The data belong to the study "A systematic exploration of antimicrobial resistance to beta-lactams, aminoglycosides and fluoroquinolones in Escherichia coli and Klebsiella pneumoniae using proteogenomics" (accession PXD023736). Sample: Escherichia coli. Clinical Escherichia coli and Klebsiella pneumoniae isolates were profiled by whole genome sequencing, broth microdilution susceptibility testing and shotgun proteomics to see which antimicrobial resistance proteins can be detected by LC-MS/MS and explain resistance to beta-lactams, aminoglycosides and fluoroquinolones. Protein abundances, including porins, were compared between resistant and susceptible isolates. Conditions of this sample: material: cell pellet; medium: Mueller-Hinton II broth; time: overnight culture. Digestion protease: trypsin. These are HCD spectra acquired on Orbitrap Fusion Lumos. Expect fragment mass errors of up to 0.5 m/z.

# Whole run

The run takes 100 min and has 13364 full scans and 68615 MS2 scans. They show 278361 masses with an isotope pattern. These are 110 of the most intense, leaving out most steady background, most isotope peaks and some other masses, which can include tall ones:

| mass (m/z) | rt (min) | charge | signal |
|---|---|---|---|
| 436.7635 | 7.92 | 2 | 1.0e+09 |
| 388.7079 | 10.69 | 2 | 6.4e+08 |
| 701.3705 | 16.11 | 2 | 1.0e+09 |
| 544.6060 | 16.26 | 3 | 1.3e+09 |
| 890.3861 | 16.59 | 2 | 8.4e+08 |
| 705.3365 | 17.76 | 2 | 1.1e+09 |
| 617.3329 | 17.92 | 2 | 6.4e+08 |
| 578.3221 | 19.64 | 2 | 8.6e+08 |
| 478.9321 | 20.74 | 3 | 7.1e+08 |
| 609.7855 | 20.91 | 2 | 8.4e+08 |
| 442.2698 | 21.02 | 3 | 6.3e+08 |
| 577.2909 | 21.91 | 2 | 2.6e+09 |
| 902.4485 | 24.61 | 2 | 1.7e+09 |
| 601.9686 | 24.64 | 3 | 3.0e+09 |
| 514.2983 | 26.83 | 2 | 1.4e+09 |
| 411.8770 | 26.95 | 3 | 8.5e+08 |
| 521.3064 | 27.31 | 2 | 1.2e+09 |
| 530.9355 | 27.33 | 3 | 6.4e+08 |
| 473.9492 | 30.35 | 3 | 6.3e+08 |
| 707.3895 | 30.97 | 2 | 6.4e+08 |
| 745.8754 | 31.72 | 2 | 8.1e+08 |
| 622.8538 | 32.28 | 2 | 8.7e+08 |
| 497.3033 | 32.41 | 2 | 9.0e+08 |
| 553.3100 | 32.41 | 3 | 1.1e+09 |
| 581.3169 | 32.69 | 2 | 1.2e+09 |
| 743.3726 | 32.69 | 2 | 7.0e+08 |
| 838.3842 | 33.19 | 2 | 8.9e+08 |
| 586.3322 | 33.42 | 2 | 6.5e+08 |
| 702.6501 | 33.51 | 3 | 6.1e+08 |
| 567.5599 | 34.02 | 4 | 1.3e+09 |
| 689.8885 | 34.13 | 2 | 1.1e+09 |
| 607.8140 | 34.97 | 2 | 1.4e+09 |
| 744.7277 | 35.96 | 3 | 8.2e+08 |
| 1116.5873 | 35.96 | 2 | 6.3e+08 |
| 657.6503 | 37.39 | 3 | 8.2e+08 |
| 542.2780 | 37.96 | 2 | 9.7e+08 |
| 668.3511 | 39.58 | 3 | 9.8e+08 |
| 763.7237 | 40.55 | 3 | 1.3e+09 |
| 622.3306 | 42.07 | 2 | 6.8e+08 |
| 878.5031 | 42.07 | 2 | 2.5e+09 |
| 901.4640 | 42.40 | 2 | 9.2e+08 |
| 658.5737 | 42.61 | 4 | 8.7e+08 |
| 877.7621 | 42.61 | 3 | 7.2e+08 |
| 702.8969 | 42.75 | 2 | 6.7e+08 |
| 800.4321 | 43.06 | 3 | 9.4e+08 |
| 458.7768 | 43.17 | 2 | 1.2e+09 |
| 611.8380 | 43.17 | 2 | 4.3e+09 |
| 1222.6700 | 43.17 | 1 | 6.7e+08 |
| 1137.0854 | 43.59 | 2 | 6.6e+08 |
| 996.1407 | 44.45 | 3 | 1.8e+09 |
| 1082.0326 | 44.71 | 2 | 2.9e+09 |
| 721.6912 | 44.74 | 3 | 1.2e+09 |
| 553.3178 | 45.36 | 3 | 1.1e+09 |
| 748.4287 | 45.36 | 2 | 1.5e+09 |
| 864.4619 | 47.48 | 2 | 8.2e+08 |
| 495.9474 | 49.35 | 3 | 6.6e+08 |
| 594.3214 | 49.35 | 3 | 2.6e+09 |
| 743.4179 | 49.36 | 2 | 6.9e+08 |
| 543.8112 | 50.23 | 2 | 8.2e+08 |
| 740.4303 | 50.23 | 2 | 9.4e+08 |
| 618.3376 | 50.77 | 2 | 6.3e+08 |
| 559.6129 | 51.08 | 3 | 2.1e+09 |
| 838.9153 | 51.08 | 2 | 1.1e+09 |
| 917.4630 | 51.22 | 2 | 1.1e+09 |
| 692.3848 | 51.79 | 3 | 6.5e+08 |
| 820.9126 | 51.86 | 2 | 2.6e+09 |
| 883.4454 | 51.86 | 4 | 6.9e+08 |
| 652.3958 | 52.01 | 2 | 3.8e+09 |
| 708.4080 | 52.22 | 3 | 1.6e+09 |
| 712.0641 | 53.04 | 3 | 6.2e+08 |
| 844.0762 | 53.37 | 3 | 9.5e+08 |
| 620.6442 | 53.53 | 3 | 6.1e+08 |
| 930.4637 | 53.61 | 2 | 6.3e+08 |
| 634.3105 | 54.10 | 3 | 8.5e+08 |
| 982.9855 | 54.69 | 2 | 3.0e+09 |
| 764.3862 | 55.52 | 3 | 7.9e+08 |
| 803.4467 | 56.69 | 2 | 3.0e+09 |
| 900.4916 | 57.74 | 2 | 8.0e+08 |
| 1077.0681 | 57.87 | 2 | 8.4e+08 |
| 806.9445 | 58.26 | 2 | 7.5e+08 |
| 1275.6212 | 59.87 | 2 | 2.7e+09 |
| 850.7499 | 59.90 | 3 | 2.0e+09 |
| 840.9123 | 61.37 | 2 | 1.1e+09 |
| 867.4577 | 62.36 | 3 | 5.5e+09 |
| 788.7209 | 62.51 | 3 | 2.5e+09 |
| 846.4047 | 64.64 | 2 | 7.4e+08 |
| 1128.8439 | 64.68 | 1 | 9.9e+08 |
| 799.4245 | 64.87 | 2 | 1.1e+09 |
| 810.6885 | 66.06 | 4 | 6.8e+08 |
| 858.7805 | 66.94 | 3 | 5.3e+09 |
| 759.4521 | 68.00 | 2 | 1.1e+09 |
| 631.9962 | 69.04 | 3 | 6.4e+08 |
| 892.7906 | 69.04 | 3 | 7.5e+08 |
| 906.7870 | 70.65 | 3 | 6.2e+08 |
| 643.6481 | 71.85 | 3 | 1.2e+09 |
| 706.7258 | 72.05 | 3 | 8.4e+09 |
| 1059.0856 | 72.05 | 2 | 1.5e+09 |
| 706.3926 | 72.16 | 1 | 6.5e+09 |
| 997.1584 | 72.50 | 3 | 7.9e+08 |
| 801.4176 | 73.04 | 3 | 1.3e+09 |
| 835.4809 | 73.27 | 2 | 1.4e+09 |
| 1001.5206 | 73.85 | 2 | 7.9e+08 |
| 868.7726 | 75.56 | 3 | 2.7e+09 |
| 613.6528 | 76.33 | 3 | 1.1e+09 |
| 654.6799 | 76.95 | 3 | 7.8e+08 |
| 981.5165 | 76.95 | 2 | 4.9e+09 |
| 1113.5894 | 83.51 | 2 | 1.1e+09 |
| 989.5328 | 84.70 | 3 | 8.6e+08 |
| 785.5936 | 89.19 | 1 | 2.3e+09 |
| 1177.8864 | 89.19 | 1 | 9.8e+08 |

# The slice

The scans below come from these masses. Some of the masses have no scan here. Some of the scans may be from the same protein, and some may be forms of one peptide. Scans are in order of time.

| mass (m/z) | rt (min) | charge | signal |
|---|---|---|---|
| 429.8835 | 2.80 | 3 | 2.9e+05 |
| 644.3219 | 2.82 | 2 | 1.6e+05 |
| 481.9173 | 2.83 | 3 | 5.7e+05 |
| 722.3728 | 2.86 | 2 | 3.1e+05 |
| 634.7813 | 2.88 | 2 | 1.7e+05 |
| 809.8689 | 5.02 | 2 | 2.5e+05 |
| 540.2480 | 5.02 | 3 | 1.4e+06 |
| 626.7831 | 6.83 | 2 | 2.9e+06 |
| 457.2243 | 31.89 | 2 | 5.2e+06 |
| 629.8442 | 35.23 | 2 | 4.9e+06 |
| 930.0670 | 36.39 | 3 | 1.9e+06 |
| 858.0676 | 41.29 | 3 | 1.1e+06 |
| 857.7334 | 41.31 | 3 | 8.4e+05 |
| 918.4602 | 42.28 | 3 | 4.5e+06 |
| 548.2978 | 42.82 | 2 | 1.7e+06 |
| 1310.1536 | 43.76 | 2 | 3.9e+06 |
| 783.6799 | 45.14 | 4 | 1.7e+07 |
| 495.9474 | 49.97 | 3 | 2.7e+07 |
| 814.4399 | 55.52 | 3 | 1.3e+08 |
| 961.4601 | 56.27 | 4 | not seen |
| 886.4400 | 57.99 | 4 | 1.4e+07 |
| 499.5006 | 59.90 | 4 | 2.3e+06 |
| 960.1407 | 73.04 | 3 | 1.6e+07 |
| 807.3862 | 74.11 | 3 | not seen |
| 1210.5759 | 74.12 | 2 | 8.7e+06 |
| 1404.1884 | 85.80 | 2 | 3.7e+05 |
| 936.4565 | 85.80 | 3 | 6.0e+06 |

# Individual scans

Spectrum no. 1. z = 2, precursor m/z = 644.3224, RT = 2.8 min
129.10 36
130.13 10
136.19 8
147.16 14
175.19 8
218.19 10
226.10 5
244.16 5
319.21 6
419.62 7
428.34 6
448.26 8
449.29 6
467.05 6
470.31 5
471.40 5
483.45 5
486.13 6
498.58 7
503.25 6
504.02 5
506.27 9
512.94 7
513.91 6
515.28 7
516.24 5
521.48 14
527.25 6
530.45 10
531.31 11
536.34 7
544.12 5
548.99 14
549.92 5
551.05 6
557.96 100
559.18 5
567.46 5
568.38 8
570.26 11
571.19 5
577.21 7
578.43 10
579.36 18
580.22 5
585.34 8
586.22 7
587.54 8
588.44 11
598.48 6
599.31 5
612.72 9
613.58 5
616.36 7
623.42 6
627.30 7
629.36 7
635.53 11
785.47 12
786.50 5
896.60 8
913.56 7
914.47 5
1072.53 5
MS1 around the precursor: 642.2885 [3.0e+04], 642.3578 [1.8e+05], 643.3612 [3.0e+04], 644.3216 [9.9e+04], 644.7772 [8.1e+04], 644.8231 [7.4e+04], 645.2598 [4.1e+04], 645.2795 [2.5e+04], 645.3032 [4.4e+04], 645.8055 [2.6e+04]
Identified fragments:
y1-H2O	129.10
y1	147.16
y2	218.19
y3	319.21
y4	448.26
b4	503.25
y9^2+	521.48
y5-NH3	568.38
y5	585.34
prec-H2O^2+	635.53
y7	785.47
y7 isotope	786.50
y8	913.56
y8 isotope	914.47
Proposed peptides:
1) MDKQSLHETAK | confident

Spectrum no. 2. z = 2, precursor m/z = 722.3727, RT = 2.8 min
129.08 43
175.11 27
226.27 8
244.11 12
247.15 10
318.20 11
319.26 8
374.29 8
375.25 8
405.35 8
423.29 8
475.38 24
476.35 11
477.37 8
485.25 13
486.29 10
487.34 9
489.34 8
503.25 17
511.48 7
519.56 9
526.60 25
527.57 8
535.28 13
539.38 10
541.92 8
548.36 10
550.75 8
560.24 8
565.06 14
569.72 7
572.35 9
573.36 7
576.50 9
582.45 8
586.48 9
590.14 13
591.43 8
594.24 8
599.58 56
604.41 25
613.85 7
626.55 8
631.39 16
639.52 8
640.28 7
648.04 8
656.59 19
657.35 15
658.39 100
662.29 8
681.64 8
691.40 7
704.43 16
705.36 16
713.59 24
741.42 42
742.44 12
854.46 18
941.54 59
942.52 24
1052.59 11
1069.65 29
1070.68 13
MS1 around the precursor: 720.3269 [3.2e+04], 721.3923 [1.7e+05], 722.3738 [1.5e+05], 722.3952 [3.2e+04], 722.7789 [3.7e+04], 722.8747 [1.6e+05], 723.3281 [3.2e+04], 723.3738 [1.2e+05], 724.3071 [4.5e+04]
Compared with scan 1, the neutral mass is about 156.10 Da heavier. Shared peaks include that scan's b4. Shifted by that mass: scan 1's y2 to 374.29 (y3 here), y3 to 475.38 (y4 here), y4 to 604.41 (y5 here), y5 to 741.42 (y6 here), y7 to 941.54 (y8 here).
Identified fragments:
y1	175.11
b2	247.15
y3	374.29
b3	375.25
y4	475.38
b4-H2O	485.25
b4	503.25
y9^2+	535.28
b5-H2O	572.35
b5	590.14
y10^2+	599.58
y5	604.41
y11-H2O^2+	648.04
prec-H2O^2+	713.59
y6	741.42
y6 isotope	742.44
y7	854.46
y8	941.54
y8 isotope	942.52
y9-NH3 or b9-H2O	1052.59
y9	1069.65
y9 isotope	1070.68
Proposed peptides:
1) MDKQSLHETAKR | confident

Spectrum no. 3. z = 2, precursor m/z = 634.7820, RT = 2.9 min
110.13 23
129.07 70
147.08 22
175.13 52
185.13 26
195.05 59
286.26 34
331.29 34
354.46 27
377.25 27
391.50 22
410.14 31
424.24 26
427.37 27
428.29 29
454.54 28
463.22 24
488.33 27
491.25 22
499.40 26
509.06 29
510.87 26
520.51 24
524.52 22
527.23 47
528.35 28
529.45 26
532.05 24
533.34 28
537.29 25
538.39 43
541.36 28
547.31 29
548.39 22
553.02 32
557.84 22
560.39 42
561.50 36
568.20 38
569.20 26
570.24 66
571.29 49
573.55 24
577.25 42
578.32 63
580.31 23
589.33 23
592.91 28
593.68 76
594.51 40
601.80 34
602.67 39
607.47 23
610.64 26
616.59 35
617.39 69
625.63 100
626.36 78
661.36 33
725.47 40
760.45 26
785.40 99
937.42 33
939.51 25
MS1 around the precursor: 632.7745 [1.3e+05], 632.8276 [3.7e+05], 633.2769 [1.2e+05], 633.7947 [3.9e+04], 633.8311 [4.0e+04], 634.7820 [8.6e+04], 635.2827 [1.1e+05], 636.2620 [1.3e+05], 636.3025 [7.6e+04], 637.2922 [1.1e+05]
Identified fragments:
y1	175.13
y3	377.25
b5-H2O	427.37
b5-NH3	428.29
y4	491.25
y5	578.32
prec-H2O^2+	625.63
y6	725.47
b8-H2O	760.45
y8	939.51
Proposed peptides:
1) QGGSDVM(ox)SNTTR | confident

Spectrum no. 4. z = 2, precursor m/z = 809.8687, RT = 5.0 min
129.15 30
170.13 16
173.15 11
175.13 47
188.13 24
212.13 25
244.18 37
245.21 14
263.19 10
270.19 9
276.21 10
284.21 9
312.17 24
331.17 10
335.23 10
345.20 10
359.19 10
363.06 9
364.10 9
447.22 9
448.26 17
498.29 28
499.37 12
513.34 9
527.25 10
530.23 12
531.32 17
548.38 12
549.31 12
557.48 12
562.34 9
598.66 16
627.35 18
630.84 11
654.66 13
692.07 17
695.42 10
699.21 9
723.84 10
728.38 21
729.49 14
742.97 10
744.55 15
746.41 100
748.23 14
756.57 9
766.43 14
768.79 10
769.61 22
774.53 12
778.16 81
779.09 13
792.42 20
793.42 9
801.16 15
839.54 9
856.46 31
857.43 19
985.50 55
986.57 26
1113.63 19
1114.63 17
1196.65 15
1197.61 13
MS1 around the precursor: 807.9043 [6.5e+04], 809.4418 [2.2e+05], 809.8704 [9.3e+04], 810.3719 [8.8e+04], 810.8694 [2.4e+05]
Identified fragments:
b2	173.15
y1	175.13
b3-H2O	212.13
y2	312.17
a4	331.17
b4	359.19
y3	498.29
y3 isotope	499.37
y8^2+	557.48
y4	627.35
y9^2+	630.84
y10^2+	695.42
y11^2+	723.84
y5	728.38
b7-NH3	746.41
y12^2+	774.53
prec-H2O^2+	801.16
y6	856.46
y6 isotope	857.43
y7	985.50
y7 isotope	986.57
y8	1113.63
y8 isotope	1114.63
Proposed peptides:
1) ATGEM(ox)KEQTEWHR | confident

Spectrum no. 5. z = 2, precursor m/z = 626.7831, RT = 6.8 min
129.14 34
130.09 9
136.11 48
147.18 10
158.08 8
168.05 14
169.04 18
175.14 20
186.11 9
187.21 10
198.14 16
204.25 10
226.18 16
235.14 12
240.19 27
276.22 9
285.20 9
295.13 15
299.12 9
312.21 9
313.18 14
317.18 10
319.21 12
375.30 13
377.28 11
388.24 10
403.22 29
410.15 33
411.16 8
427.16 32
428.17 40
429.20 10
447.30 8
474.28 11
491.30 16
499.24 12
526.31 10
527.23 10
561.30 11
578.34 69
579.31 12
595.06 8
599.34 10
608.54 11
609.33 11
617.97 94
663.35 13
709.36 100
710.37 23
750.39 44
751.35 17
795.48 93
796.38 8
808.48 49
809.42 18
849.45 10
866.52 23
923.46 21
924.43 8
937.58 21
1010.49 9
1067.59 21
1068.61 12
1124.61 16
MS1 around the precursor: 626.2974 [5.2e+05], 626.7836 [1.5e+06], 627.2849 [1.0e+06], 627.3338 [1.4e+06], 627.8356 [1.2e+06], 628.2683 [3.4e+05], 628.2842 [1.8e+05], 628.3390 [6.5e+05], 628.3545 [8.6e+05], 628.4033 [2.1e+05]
Compared with scan 3, the neutral mass is about 16.00 Da lighter. Shared peaks include that scan's y1, y3, y4 and y5. Shifted by that mass: that scan's y6 to 709.36, y8 to 923.46.
Identified fragments:
a2 or y1-NH3	158.08
b2-H2O	168.05
b2-NH3	169.04
y1	175.14
b2	186.11
b3-NH3	226.18
y2	276.22
b4-H2O	312.21
b4-NH3	313.18
y3	377.28
b5-H2O	427.16
b5-NH3	428.17
b5-NH3 isotope	429.20
y4-NH3	474.28
y4	491.30
b6-H2O	526.31
y5-NH3	561.30
y5	578.34
y5 isotope	579.31
prec-H2O^2+	617.97
y6	709.36
y6 isotope	710.37
y7	808.48
y7 isotope	809.42
y8	923.46
y8 isotope	924.43
y9	1010.49
y10	1067.59
y10 isotope	1068.61
y11	1124.61
Proposed peptides:
1) QGGSDVMSNTTR | confident

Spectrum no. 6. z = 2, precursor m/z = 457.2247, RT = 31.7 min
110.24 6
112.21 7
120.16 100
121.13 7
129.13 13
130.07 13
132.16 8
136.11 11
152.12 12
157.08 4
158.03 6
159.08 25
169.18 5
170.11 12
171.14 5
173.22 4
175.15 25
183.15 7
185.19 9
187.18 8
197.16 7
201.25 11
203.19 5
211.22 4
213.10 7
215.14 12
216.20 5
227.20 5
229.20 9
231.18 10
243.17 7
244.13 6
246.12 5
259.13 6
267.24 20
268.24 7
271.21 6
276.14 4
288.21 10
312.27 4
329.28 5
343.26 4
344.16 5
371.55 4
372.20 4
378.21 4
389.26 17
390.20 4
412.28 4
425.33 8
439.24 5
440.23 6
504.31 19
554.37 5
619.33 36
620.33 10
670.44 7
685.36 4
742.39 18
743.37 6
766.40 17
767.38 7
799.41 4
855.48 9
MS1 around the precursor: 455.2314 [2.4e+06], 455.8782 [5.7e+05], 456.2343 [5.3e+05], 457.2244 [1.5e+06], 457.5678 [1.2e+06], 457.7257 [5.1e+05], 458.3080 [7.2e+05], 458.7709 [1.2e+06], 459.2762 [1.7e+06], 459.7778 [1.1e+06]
Identified fragments: no assignments
Proposed peptides: no reliable match

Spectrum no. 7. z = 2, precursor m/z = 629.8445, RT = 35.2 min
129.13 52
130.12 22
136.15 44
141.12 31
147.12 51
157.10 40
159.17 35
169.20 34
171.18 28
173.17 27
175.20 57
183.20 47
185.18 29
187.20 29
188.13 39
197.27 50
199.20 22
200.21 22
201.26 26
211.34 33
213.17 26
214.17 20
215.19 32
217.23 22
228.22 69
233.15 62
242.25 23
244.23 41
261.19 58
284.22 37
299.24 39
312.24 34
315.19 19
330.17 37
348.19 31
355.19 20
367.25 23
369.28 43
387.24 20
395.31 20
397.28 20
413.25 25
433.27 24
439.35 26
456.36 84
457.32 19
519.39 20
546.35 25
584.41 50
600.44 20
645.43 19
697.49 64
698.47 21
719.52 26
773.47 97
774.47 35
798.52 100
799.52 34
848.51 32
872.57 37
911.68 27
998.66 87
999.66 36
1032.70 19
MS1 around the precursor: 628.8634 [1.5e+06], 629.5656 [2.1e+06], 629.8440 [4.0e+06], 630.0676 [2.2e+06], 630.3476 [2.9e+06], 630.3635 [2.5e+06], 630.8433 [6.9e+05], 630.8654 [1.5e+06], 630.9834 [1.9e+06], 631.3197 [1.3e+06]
Identified fragments:
y1	175.20
y2-H2O	228.22
a2	233.15
b2	261.19
b3-H2O	330.17
b3	348.19
a4	433.27
y4-NH3	439.35
y4	456.36
y4 isotope	457.32
y5	584.41
y6	697.49
y6 isotope	698.47
y7	798.52
y7 isotope	799.52
y8	911.68
y9	998.66
y9 isotope	999.66
Proposed peptides:
1) MESLTLQPIAR | confident

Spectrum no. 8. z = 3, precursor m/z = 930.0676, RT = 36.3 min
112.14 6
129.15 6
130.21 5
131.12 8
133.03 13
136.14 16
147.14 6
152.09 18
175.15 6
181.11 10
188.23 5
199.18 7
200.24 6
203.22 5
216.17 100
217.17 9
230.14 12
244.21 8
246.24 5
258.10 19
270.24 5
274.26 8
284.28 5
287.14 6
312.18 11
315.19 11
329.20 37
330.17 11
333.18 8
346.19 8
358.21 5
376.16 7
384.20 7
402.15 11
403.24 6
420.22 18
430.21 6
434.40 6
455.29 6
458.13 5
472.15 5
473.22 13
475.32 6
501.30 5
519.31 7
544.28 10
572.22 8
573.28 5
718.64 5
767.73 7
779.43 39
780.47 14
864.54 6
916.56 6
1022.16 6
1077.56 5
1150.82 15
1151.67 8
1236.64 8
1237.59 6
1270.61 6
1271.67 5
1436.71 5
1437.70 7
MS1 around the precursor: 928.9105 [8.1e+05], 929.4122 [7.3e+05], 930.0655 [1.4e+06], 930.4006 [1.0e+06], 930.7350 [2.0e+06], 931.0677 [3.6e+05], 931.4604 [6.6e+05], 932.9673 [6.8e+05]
Identified fragments:
y1-H2O	129.15
imm(Y)	136.14
y1	147.14
b2-NH3	199.18
b2	216.17
y2-H2O	258.10
b3-NH3	312.18
y3-H2O	315.19
b3	329.20
y3	333.18
y4-H2O or b7^2+	402.15
y4	420.22
y5-H2O	501.30
y5	519.31
y7	779.43
y7 isotope	780.47
y8	916.56
y18^2+	1022.16
y20^2+	1150.82
y10	1236.64
y10 isotope	1237.59
y12	1436.71
Proposed peptides:
1) SQLC(cam)PC(cam)GSAVEYSLC(cam)C(cam)HPYVSGEK | confident

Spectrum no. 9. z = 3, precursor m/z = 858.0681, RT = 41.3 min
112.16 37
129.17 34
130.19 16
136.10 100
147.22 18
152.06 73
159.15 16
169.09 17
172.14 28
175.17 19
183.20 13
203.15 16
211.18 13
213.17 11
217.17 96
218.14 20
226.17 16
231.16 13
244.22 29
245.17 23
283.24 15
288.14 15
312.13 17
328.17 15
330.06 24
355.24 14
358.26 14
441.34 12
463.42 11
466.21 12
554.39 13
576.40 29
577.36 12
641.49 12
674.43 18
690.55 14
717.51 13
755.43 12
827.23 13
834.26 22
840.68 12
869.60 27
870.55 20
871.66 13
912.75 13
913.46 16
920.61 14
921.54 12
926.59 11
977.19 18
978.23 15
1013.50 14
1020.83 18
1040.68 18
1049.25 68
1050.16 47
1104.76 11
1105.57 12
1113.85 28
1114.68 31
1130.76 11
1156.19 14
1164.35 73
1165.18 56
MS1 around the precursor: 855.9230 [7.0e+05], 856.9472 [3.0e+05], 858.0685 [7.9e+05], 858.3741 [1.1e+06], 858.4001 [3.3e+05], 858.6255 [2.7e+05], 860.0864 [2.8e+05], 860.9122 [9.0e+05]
Identified fragments:
y1	175.17
a2	217.17
b3-H2O	328.17
y3	466.21
y9^2+	576.40
y11^2+	690.55
b8 or y14^2+	834.26
y15^2+	869.60
y17^2+	977.19
y18^2+	1020.83
y19^2+	1049.25
y20^2+	1113.85
y21^2+	1164.35
Proposed peptides:
1) MITEGSNTASAEIDRVSTLEMC(cam)R via the M+1 peak | leaning
2) MITEGSN(deam)TASAEIDRVSTLEMC(cam)R | doubtful

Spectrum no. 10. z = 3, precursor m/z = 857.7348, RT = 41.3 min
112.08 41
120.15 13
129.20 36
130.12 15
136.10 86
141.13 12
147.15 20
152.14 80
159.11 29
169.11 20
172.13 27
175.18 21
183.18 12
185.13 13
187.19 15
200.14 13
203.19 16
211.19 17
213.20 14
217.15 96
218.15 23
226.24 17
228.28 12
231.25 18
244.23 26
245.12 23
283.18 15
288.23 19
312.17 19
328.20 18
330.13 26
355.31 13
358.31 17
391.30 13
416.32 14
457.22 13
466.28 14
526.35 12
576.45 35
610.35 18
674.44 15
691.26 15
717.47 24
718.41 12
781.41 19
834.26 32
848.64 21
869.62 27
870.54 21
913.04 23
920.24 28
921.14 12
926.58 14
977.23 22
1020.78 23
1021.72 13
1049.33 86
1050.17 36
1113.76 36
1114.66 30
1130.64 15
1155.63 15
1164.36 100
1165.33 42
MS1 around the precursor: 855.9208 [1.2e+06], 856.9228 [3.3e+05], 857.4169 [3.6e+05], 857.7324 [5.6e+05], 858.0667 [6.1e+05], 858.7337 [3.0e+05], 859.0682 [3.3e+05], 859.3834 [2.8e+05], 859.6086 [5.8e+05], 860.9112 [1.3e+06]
Identified fragments:
y1	175.18
a2	217.15
b3-H2O	328.20
b4-H2O	457.22
y3	466.28
y9^2+	576.45
y5-NH3	691.26
b8 or y14^2+	834.26
y15^2+	869.62
y16^2+	920.24
y17^2+	977.23
y18^2+	1020.78
y19^2+	1049.33
y20^2+	1113.76
y21^2+	1164.36
Proposed peptides:
1) MITEGSNTASAEIDRVSTLEMC(cam)R | fairly confident

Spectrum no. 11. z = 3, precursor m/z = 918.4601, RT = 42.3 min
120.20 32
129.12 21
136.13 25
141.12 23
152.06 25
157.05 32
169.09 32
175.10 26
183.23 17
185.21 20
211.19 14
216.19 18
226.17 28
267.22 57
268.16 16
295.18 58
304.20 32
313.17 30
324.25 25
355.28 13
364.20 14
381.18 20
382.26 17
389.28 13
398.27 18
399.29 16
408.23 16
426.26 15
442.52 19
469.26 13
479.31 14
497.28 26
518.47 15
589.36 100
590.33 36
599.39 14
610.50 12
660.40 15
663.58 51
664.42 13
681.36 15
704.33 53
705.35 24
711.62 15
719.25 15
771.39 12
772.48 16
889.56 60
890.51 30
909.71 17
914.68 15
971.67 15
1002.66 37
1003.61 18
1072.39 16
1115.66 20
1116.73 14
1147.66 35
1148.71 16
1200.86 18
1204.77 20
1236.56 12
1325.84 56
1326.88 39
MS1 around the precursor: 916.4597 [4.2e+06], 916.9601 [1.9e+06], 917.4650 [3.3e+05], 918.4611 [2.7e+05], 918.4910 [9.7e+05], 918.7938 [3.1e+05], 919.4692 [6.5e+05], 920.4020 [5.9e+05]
Identified fragments:
y1-H2O	129.12
a2	157.05
b2	185.21
y5^2+	295.18
y3	389.28
a6	469.26
b6-H2O	479.31
b6	497.28
y4	518.47
y5	589.36
y5 isotope	590.33
b7	610.50
y6	660.40
b8	681.36
y17^2+	914.68
y20^2+	1072.39
y10	1147.66
y10 isotope	1148.71
y23^2+	1200.86
y24^2+	1236.56
Proposed peptides:
1) ALPAGSLAMIVGGHSQDPVC(cam)MAAENKK via the M+1 peak | fairly confident

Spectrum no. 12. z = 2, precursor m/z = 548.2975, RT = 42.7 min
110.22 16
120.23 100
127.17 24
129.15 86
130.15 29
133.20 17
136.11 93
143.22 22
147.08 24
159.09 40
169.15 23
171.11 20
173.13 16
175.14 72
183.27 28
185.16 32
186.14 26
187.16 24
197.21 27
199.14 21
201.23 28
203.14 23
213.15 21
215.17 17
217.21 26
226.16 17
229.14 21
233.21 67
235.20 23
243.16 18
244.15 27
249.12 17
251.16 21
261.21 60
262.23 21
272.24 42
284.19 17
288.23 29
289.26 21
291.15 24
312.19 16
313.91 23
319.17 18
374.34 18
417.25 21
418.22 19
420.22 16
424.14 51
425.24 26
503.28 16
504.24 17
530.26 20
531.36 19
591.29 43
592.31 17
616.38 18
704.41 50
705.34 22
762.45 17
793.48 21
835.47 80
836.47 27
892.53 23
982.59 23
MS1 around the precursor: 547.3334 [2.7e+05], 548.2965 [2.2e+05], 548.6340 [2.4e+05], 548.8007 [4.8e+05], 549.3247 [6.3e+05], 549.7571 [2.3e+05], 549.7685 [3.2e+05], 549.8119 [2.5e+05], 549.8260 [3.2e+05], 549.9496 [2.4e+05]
Identified fragments:
imm(F)	120.23
y1	175.14
a2	233.21
b2-H2O	243.16
b2	261.21
y2	288.23
y3	417.25
y4	504.24
y5	591.29
y6	704.41
y6 isotope	705.34
y7	835.47
y7 isotope	836.47
y8	982.59
Proposed peptides:
1) IFMLSSELR | confident

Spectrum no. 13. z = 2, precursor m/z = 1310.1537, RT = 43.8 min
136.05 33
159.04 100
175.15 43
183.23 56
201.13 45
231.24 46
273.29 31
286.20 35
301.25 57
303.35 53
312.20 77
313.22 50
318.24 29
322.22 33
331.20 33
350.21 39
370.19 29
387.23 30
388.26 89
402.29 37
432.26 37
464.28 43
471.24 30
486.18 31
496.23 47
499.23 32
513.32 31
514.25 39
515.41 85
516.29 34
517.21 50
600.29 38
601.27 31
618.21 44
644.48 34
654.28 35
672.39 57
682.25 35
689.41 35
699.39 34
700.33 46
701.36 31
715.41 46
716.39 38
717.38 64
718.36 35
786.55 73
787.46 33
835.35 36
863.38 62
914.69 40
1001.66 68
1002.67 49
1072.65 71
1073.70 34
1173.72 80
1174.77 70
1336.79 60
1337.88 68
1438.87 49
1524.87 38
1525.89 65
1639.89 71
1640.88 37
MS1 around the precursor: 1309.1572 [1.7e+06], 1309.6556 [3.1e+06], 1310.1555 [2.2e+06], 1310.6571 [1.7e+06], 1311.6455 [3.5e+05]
Identified fragments: no assignments
Proposed peptides: not identified

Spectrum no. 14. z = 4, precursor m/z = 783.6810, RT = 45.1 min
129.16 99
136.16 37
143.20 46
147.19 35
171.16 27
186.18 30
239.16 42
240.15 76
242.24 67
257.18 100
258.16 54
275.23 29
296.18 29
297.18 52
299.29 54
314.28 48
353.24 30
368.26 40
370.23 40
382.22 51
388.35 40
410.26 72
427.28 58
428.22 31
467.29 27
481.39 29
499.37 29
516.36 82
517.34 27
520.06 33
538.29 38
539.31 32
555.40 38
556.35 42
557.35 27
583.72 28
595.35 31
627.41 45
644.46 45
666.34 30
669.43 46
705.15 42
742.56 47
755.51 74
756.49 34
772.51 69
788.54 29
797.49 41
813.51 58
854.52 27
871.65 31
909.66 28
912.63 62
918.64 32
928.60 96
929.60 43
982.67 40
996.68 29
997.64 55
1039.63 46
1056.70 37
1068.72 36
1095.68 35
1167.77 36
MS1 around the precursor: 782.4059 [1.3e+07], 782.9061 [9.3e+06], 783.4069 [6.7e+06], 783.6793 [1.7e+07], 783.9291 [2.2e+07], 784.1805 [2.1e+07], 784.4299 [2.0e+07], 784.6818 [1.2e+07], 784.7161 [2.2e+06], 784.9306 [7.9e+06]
Identified fragments:
imm(Y)	136.16
a3 or b6^2+	314.28
y4	538.29
b5	556.35
b6	627.41
b7	755.51
b7 isotope	756.49
b10	1068.72
b11	1167.77
Proposed peptides:
1) NINLTAQDVVVGIAASGRTPYVIAGLEYAR | doubtful
2) FMMGATVRSLAIIGIAAFVSGMFSRWLAK | doubtful

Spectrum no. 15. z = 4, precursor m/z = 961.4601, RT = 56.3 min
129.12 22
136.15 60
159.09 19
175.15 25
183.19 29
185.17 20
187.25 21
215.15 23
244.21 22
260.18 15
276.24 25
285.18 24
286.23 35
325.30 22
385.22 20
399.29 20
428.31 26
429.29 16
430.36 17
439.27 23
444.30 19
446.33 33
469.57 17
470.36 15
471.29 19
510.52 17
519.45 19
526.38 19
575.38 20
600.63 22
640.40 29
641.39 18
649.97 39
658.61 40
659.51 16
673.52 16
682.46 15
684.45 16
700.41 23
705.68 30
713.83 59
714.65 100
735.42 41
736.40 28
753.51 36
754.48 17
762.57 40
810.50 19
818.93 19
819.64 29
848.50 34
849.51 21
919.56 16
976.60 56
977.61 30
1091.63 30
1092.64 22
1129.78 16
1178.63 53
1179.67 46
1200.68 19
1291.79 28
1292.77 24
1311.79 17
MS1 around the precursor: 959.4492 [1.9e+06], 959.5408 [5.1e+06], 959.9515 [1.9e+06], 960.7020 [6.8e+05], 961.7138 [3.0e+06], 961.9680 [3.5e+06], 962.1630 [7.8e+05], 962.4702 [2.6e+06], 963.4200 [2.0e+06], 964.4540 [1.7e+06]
Identified fragments:
imm(Y)	136.15
imm(W)	159.09
y1	175.15
y2	276.24
b2	285.18
y4-H2O	428.31
y4	446.33
b3	471.29
b8^2+	519.45
y5	575.38
b10^2+	649.97
b5	700.41
b11^2+	713.83
y6	735.42
b12^2+	762.57
b13^2+	818.93
y7	848.50
y7 isotope	849.51
y8	919.56
y9	976.60
y9 isotope	977.61
y10	1091.63
y10 isotope	1092.64
b19-H2O^2+	1129.78
y11	1178.63
y11 isotope	1179.67
y12	1291.79
y12 isotope	1292.77
Proposed peptides:
1) M(ox)HWQTHTVFNQPIPLNNSNLYLSDGALC(cam)EAVTR | fairly confident

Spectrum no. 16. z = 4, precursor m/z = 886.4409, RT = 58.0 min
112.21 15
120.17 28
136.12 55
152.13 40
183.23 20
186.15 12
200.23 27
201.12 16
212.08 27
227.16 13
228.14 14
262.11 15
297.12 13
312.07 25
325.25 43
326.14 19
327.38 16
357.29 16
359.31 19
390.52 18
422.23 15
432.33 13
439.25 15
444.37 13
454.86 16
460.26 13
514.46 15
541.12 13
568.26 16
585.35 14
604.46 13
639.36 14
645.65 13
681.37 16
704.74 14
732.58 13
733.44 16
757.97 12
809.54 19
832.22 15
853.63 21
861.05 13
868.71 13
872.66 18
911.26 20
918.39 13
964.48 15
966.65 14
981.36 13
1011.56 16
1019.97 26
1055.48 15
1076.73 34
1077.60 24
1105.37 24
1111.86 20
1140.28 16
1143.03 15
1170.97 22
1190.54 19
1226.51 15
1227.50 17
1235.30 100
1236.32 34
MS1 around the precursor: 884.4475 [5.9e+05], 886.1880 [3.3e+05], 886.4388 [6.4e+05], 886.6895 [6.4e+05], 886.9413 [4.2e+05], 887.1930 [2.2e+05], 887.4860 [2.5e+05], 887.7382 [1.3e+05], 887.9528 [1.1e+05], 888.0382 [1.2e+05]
Identified fragments: no assignments
Proposed peptides: unidentified

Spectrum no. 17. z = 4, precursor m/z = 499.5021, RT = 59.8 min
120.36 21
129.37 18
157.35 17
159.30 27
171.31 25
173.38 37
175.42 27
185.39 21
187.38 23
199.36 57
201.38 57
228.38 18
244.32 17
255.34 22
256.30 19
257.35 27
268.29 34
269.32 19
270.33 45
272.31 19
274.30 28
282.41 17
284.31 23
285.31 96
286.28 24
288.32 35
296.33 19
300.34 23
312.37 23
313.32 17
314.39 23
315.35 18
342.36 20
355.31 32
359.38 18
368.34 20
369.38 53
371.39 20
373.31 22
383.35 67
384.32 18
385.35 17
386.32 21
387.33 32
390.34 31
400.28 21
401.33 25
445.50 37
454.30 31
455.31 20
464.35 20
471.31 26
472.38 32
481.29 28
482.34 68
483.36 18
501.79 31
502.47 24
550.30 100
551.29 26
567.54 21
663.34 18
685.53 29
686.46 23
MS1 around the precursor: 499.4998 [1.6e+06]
Identified fragments:
imm(W)	159.30
y1	175.42
a2	257.35
b2	285.31
y3	390.34
b8^2+	501.79
y4	550.30
y4 isotope	551.29
b9^2+	567.54
y5	663.34
Proposed peptides:
1) FHPAWHLLMQALC(cam)TNR | confident

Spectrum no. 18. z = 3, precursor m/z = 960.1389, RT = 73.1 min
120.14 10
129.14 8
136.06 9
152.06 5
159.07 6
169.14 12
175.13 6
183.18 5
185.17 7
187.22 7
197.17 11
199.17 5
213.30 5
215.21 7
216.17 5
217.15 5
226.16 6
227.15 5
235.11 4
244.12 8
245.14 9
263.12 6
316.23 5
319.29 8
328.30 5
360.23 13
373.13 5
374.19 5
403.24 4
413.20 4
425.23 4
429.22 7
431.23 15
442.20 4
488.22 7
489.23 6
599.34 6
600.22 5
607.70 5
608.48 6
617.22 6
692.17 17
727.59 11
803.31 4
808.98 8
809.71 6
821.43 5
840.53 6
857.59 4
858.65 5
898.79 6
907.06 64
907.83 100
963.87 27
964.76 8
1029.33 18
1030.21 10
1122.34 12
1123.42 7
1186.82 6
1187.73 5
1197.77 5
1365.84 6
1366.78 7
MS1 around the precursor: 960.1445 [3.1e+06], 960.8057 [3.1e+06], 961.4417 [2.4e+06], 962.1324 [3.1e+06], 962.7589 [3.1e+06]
Identified fragments: no assignments
Proposed peptides: no reliable match

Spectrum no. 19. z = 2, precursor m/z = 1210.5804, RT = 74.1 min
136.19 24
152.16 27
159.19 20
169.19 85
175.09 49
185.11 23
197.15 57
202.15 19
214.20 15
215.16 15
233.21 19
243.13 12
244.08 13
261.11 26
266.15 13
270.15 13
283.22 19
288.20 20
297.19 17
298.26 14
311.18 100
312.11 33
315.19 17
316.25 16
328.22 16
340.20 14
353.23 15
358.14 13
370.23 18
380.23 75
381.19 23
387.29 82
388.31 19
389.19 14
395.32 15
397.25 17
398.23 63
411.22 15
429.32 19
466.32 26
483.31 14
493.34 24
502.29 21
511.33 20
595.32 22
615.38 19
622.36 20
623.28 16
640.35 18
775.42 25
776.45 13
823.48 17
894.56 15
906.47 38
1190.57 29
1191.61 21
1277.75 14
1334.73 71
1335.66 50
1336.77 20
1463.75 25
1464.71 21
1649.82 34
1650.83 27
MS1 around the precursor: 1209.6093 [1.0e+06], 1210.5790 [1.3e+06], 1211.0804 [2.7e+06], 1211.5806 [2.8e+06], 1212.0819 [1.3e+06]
Identified fragments:
imm(W)	159.19
y1	175.09
a2	233.21
b2-H2O	243.13
b2-NH3	244.08
b2	261.11
y2-H2O	270.15
y2	288.20
b3-H2O	340.20
b3	358.14
y3-NH3	370.23
y3	387.29
y3 isotope	388.31
a4	429.32
y4	502.29
y5	615.38
b6-H2O	640.35
y6	775.42
y6 isotope	776.45
y7	906.47
y10	1190.57
y10 isotope	1191.61
y11	1277.75
y12	1334.73
y12 isotope	1335.66
y13	1463.75
y13 isotope	1464.71
y14	1649.82
y14 isotope	1650.83
Proposed peptides:
1) EMPVNSIWEGSGNIMC(cam)LDVLR | confident

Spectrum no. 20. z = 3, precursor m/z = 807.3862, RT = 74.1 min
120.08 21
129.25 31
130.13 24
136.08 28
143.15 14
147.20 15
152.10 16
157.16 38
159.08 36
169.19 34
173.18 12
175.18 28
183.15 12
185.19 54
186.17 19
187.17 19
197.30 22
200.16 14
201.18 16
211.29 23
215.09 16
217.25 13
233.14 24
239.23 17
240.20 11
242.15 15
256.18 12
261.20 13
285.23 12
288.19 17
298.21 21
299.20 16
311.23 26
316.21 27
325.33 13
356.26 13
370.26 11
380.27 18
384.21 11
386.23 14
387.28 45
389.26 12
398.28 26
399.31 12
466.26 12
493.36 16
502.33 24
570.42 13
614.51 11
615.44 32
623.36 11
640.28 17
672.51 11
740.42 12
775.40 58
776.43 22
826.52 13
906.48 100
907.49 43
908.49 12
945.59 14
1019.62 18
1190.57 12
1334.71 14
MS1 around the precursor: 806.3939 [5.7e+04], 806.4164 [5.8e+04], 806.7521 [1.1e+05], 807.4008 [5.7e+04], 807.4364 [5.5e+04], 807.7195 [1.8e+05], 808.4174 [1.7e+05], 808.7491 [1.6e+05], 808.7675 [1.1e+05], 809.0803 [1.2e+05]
Same neutral mass as scan 19, at another charge and at about the same time. Recurring here: that scan's y2, y3, y4, y5, y6, y7, y10 and y12.
Identified fragments:
y1-H2O	157.16
imm(W)	159.08
y1	175.18
a2	233.14
b2	261.20
y2	288.19
y3-NH3	370.26
y3	387.28
y4	502.33
y5	615.44
b6-H2O	640.28
y6	775.40
y6 isotope	776.43
y7	906.48
y7 isotope	907.49
y8	1019.62
y10	1190.57
y12	1334.71
Proposed peptides:
1) EMPVNSIWEGSGNIMC(cam)LDVLR | confident

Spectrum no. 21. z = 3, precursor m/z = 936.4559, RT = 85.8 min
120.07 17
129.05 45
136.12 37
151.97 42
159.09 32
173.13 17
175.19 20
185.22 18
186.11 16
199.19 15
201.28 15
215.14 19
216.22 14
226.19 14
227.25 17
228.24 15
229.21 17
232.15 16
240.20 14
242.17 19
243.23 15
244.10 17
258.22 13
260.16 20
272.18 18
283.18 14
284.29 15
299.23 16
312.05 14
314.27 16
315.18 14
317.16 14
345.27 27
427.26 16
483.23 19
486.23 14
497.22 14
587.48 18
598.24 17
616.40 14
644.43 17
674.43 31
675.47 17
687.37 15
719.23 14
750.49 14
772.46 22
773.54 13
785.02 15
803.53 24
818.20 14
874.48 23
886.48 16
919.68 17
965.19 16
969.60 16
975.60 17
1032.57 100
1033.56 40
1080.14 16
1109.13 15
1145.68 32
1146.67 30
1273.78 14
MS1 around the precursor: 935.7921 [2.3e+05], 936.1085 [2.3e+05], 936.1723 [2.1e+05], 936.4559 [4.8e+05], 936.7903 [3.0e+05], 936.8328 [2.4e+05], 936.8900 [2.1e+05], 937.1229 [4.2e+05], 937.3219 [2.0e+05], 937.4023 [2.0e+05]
Identified fragments:
imm(F)	120.07
y3^2+	173.13
y1	175.19
y2-NH3	215.14
y2	232.15
b3-H2O	240.20
b3	258.22
y3	345.27
b5-H2O or b9^2+	483.23
y5	587.48
b6-H2O	598.24
b6	616.40
y6	674.43
y7	803.53
y8	874.48
y9	975.60
y10	1032.57
y10 isotope	1033.56
y11	1145.68
y12	1273.78
Proposed peptides:
1) EGAGWDSDFLASIGQQLGTAESLELGR | confident

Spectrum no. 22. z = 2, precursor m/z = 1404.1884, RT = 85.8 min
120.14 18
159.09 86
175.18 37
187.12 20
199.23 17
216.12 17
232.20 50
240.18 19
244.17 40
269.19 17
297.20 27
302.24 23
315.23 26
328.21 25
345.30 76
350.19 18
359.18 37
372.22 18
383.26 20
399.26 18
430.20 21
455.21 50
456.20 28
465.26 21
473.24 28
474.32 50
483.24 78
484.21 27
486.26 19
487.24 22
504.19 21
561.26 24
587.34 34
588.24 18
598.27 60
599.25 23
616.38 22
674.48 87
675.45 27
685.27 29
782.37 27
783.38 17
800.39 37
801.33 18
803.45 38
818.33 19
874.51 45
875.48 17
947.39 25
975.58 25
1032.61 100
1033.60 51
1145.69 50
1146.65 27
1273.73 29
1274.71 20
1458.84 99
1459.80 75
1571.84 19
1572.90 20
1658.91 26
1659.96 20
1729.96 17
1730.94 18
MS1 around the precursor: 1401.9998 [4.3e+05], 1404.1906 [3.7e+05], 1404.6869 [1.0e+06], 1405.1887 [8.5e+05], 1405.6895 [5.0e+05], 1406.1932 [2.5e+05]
The same neutral mass as scan 21, at another charge and at about the same time. Shared peaks include that scan's y5, y6, y7, y8, y9, y10, y11 and y12.
Identified fragments:
imm(F)	120.14
y1	175.18
b2	187.12
y2	232.20
b3-H2O	240.18
b4-H2O	297.20
b4	315.23
y3-NH3	328.21
y3	345.30
a5	473.24
y4	474.32
b5-H2O	483.24
b5-H2O isotope	484.21
y5	587.34
b6-H2O	598.27
b6-H2O isotope	599.25
b6	616.38
y6	674.48
y6 isotope	675.45
b7-H2O	685.27
b8-H2O	800.39
b8-H2O isotope	801.33
y7	803.45
b8	818.33
y8	874.51
y8 isotope	875.48
b9-H2O	947.39
y9	975.58
y10	1032.61
y10 isotope	1033.60
y11	1145.69
y11 isotope	1146.65
y12	1273.73
y12 isotope	1274.71
y14	1458.84
y14 isotope	1459.80
y15	1571.84
y15 isotope	1572.90
y16	1658.91
y16 isotope	1659.96
y17	1729.96
y17 isotope	1730.94
Proposed peptides:
1) EGAGWDSDFLASIGQQLGTAESLELGR | fairly confident

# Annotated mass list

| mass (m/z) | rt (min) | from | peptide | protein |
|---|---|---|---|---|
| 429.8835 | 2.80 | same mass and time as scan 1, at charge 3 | MDKQSLHETAK | ybdF |
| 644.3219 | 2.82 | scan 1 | MDKQSLHETAK | ybdF |
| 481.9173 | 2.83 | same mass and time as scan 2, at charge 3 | MDKQSLHETAKR | ybdF |
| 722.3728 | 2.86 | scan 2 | MDKQSLHETAKR | ybdF |
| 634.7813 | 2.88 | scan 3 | QGGSDVM(ox)SNTTR | aidB |
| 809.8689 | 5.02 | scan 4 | ATGEM(ox)KEQTEWHR | ssb |
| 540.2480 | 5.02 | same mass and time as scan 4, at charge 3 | ATGEM(ox)KEQTEWHR | ssb |
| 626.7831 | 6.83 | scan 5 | QGGSDVMSNTTR | aidB |
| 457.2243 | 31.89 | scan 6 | unknown | - |
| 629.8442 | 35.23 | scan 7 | MESLTLQPIAR | aroA |
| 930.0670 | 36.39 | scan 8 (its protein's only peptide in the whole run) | SQLC(cam)PC(cam)GSAVEYSLC(cam)C(cam)HPYVSGEK | ychJ (rests on one peptide) |
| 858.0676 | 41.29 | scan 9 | MITEGSNTASAEIDRVSTLEMC(cam)R via the M+1 peak (uncertain) | murQ |
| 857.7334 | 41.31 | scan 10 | MITEGSNTASAEIDRVSTLEMC(cam)R | murQ |
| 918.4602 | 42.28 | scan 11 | ALPAGSLAMIVGGHSQDPVC(cam)MAAENKK via the M+1 peak | ushA |
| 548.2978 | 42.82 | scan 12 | IFMLSSELR | ybdF |
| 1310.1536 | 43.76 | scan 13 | unknown | - |
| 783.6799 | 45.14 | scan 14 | NINLTAQDVVVGIAASGRTPYVIAGLEYAR (only a guess) | murQ, if the peptide is right |
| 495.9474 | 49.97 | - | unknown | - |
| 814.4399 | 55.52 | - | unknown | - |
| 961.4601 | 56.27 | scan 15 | M(ox)HWQTHTVFNQPIPLNNSNLYLSDGALC(cam)EAVTR | aidB |
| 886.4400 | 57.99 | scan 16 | unknown | - |
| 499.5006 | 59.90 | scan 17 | FHPAWHLLMQALC(cam)TNR | aidB |
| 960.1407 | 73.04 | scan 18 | unknown | - |
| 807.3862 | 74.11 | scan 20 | EMPVNSIWEGSGNIMC(cam)LDVLR | aidB |
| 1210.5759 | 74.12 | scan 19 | EMPVNSIWEGSGNIMC(cam)LDVLR | aidB |
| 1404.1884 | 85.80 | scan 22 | EGAGWDSDFLASIGQQLGTAESLELGR | aidB |
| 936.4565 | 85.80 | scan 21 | EGAGWDSDFLASIGQQLGTAESLELGR | aidB |

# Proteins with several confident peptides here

- Scans 1, 2 and 12: 3 peptides of Uncharacterized protein YbdF (ybdF, P0AAT3). These scans cover residues 1-12 and 39-47 of its 122 residues.
- Scans 3, 5, 15, 17, 19, 20, 21 and 22: 5 peptides of Putative acyl-CoA dehydrogenase AidB (aidB, P33224). These scans cover residues 1-60, 84-99, 188-199 and 417-437 of its 541 residues.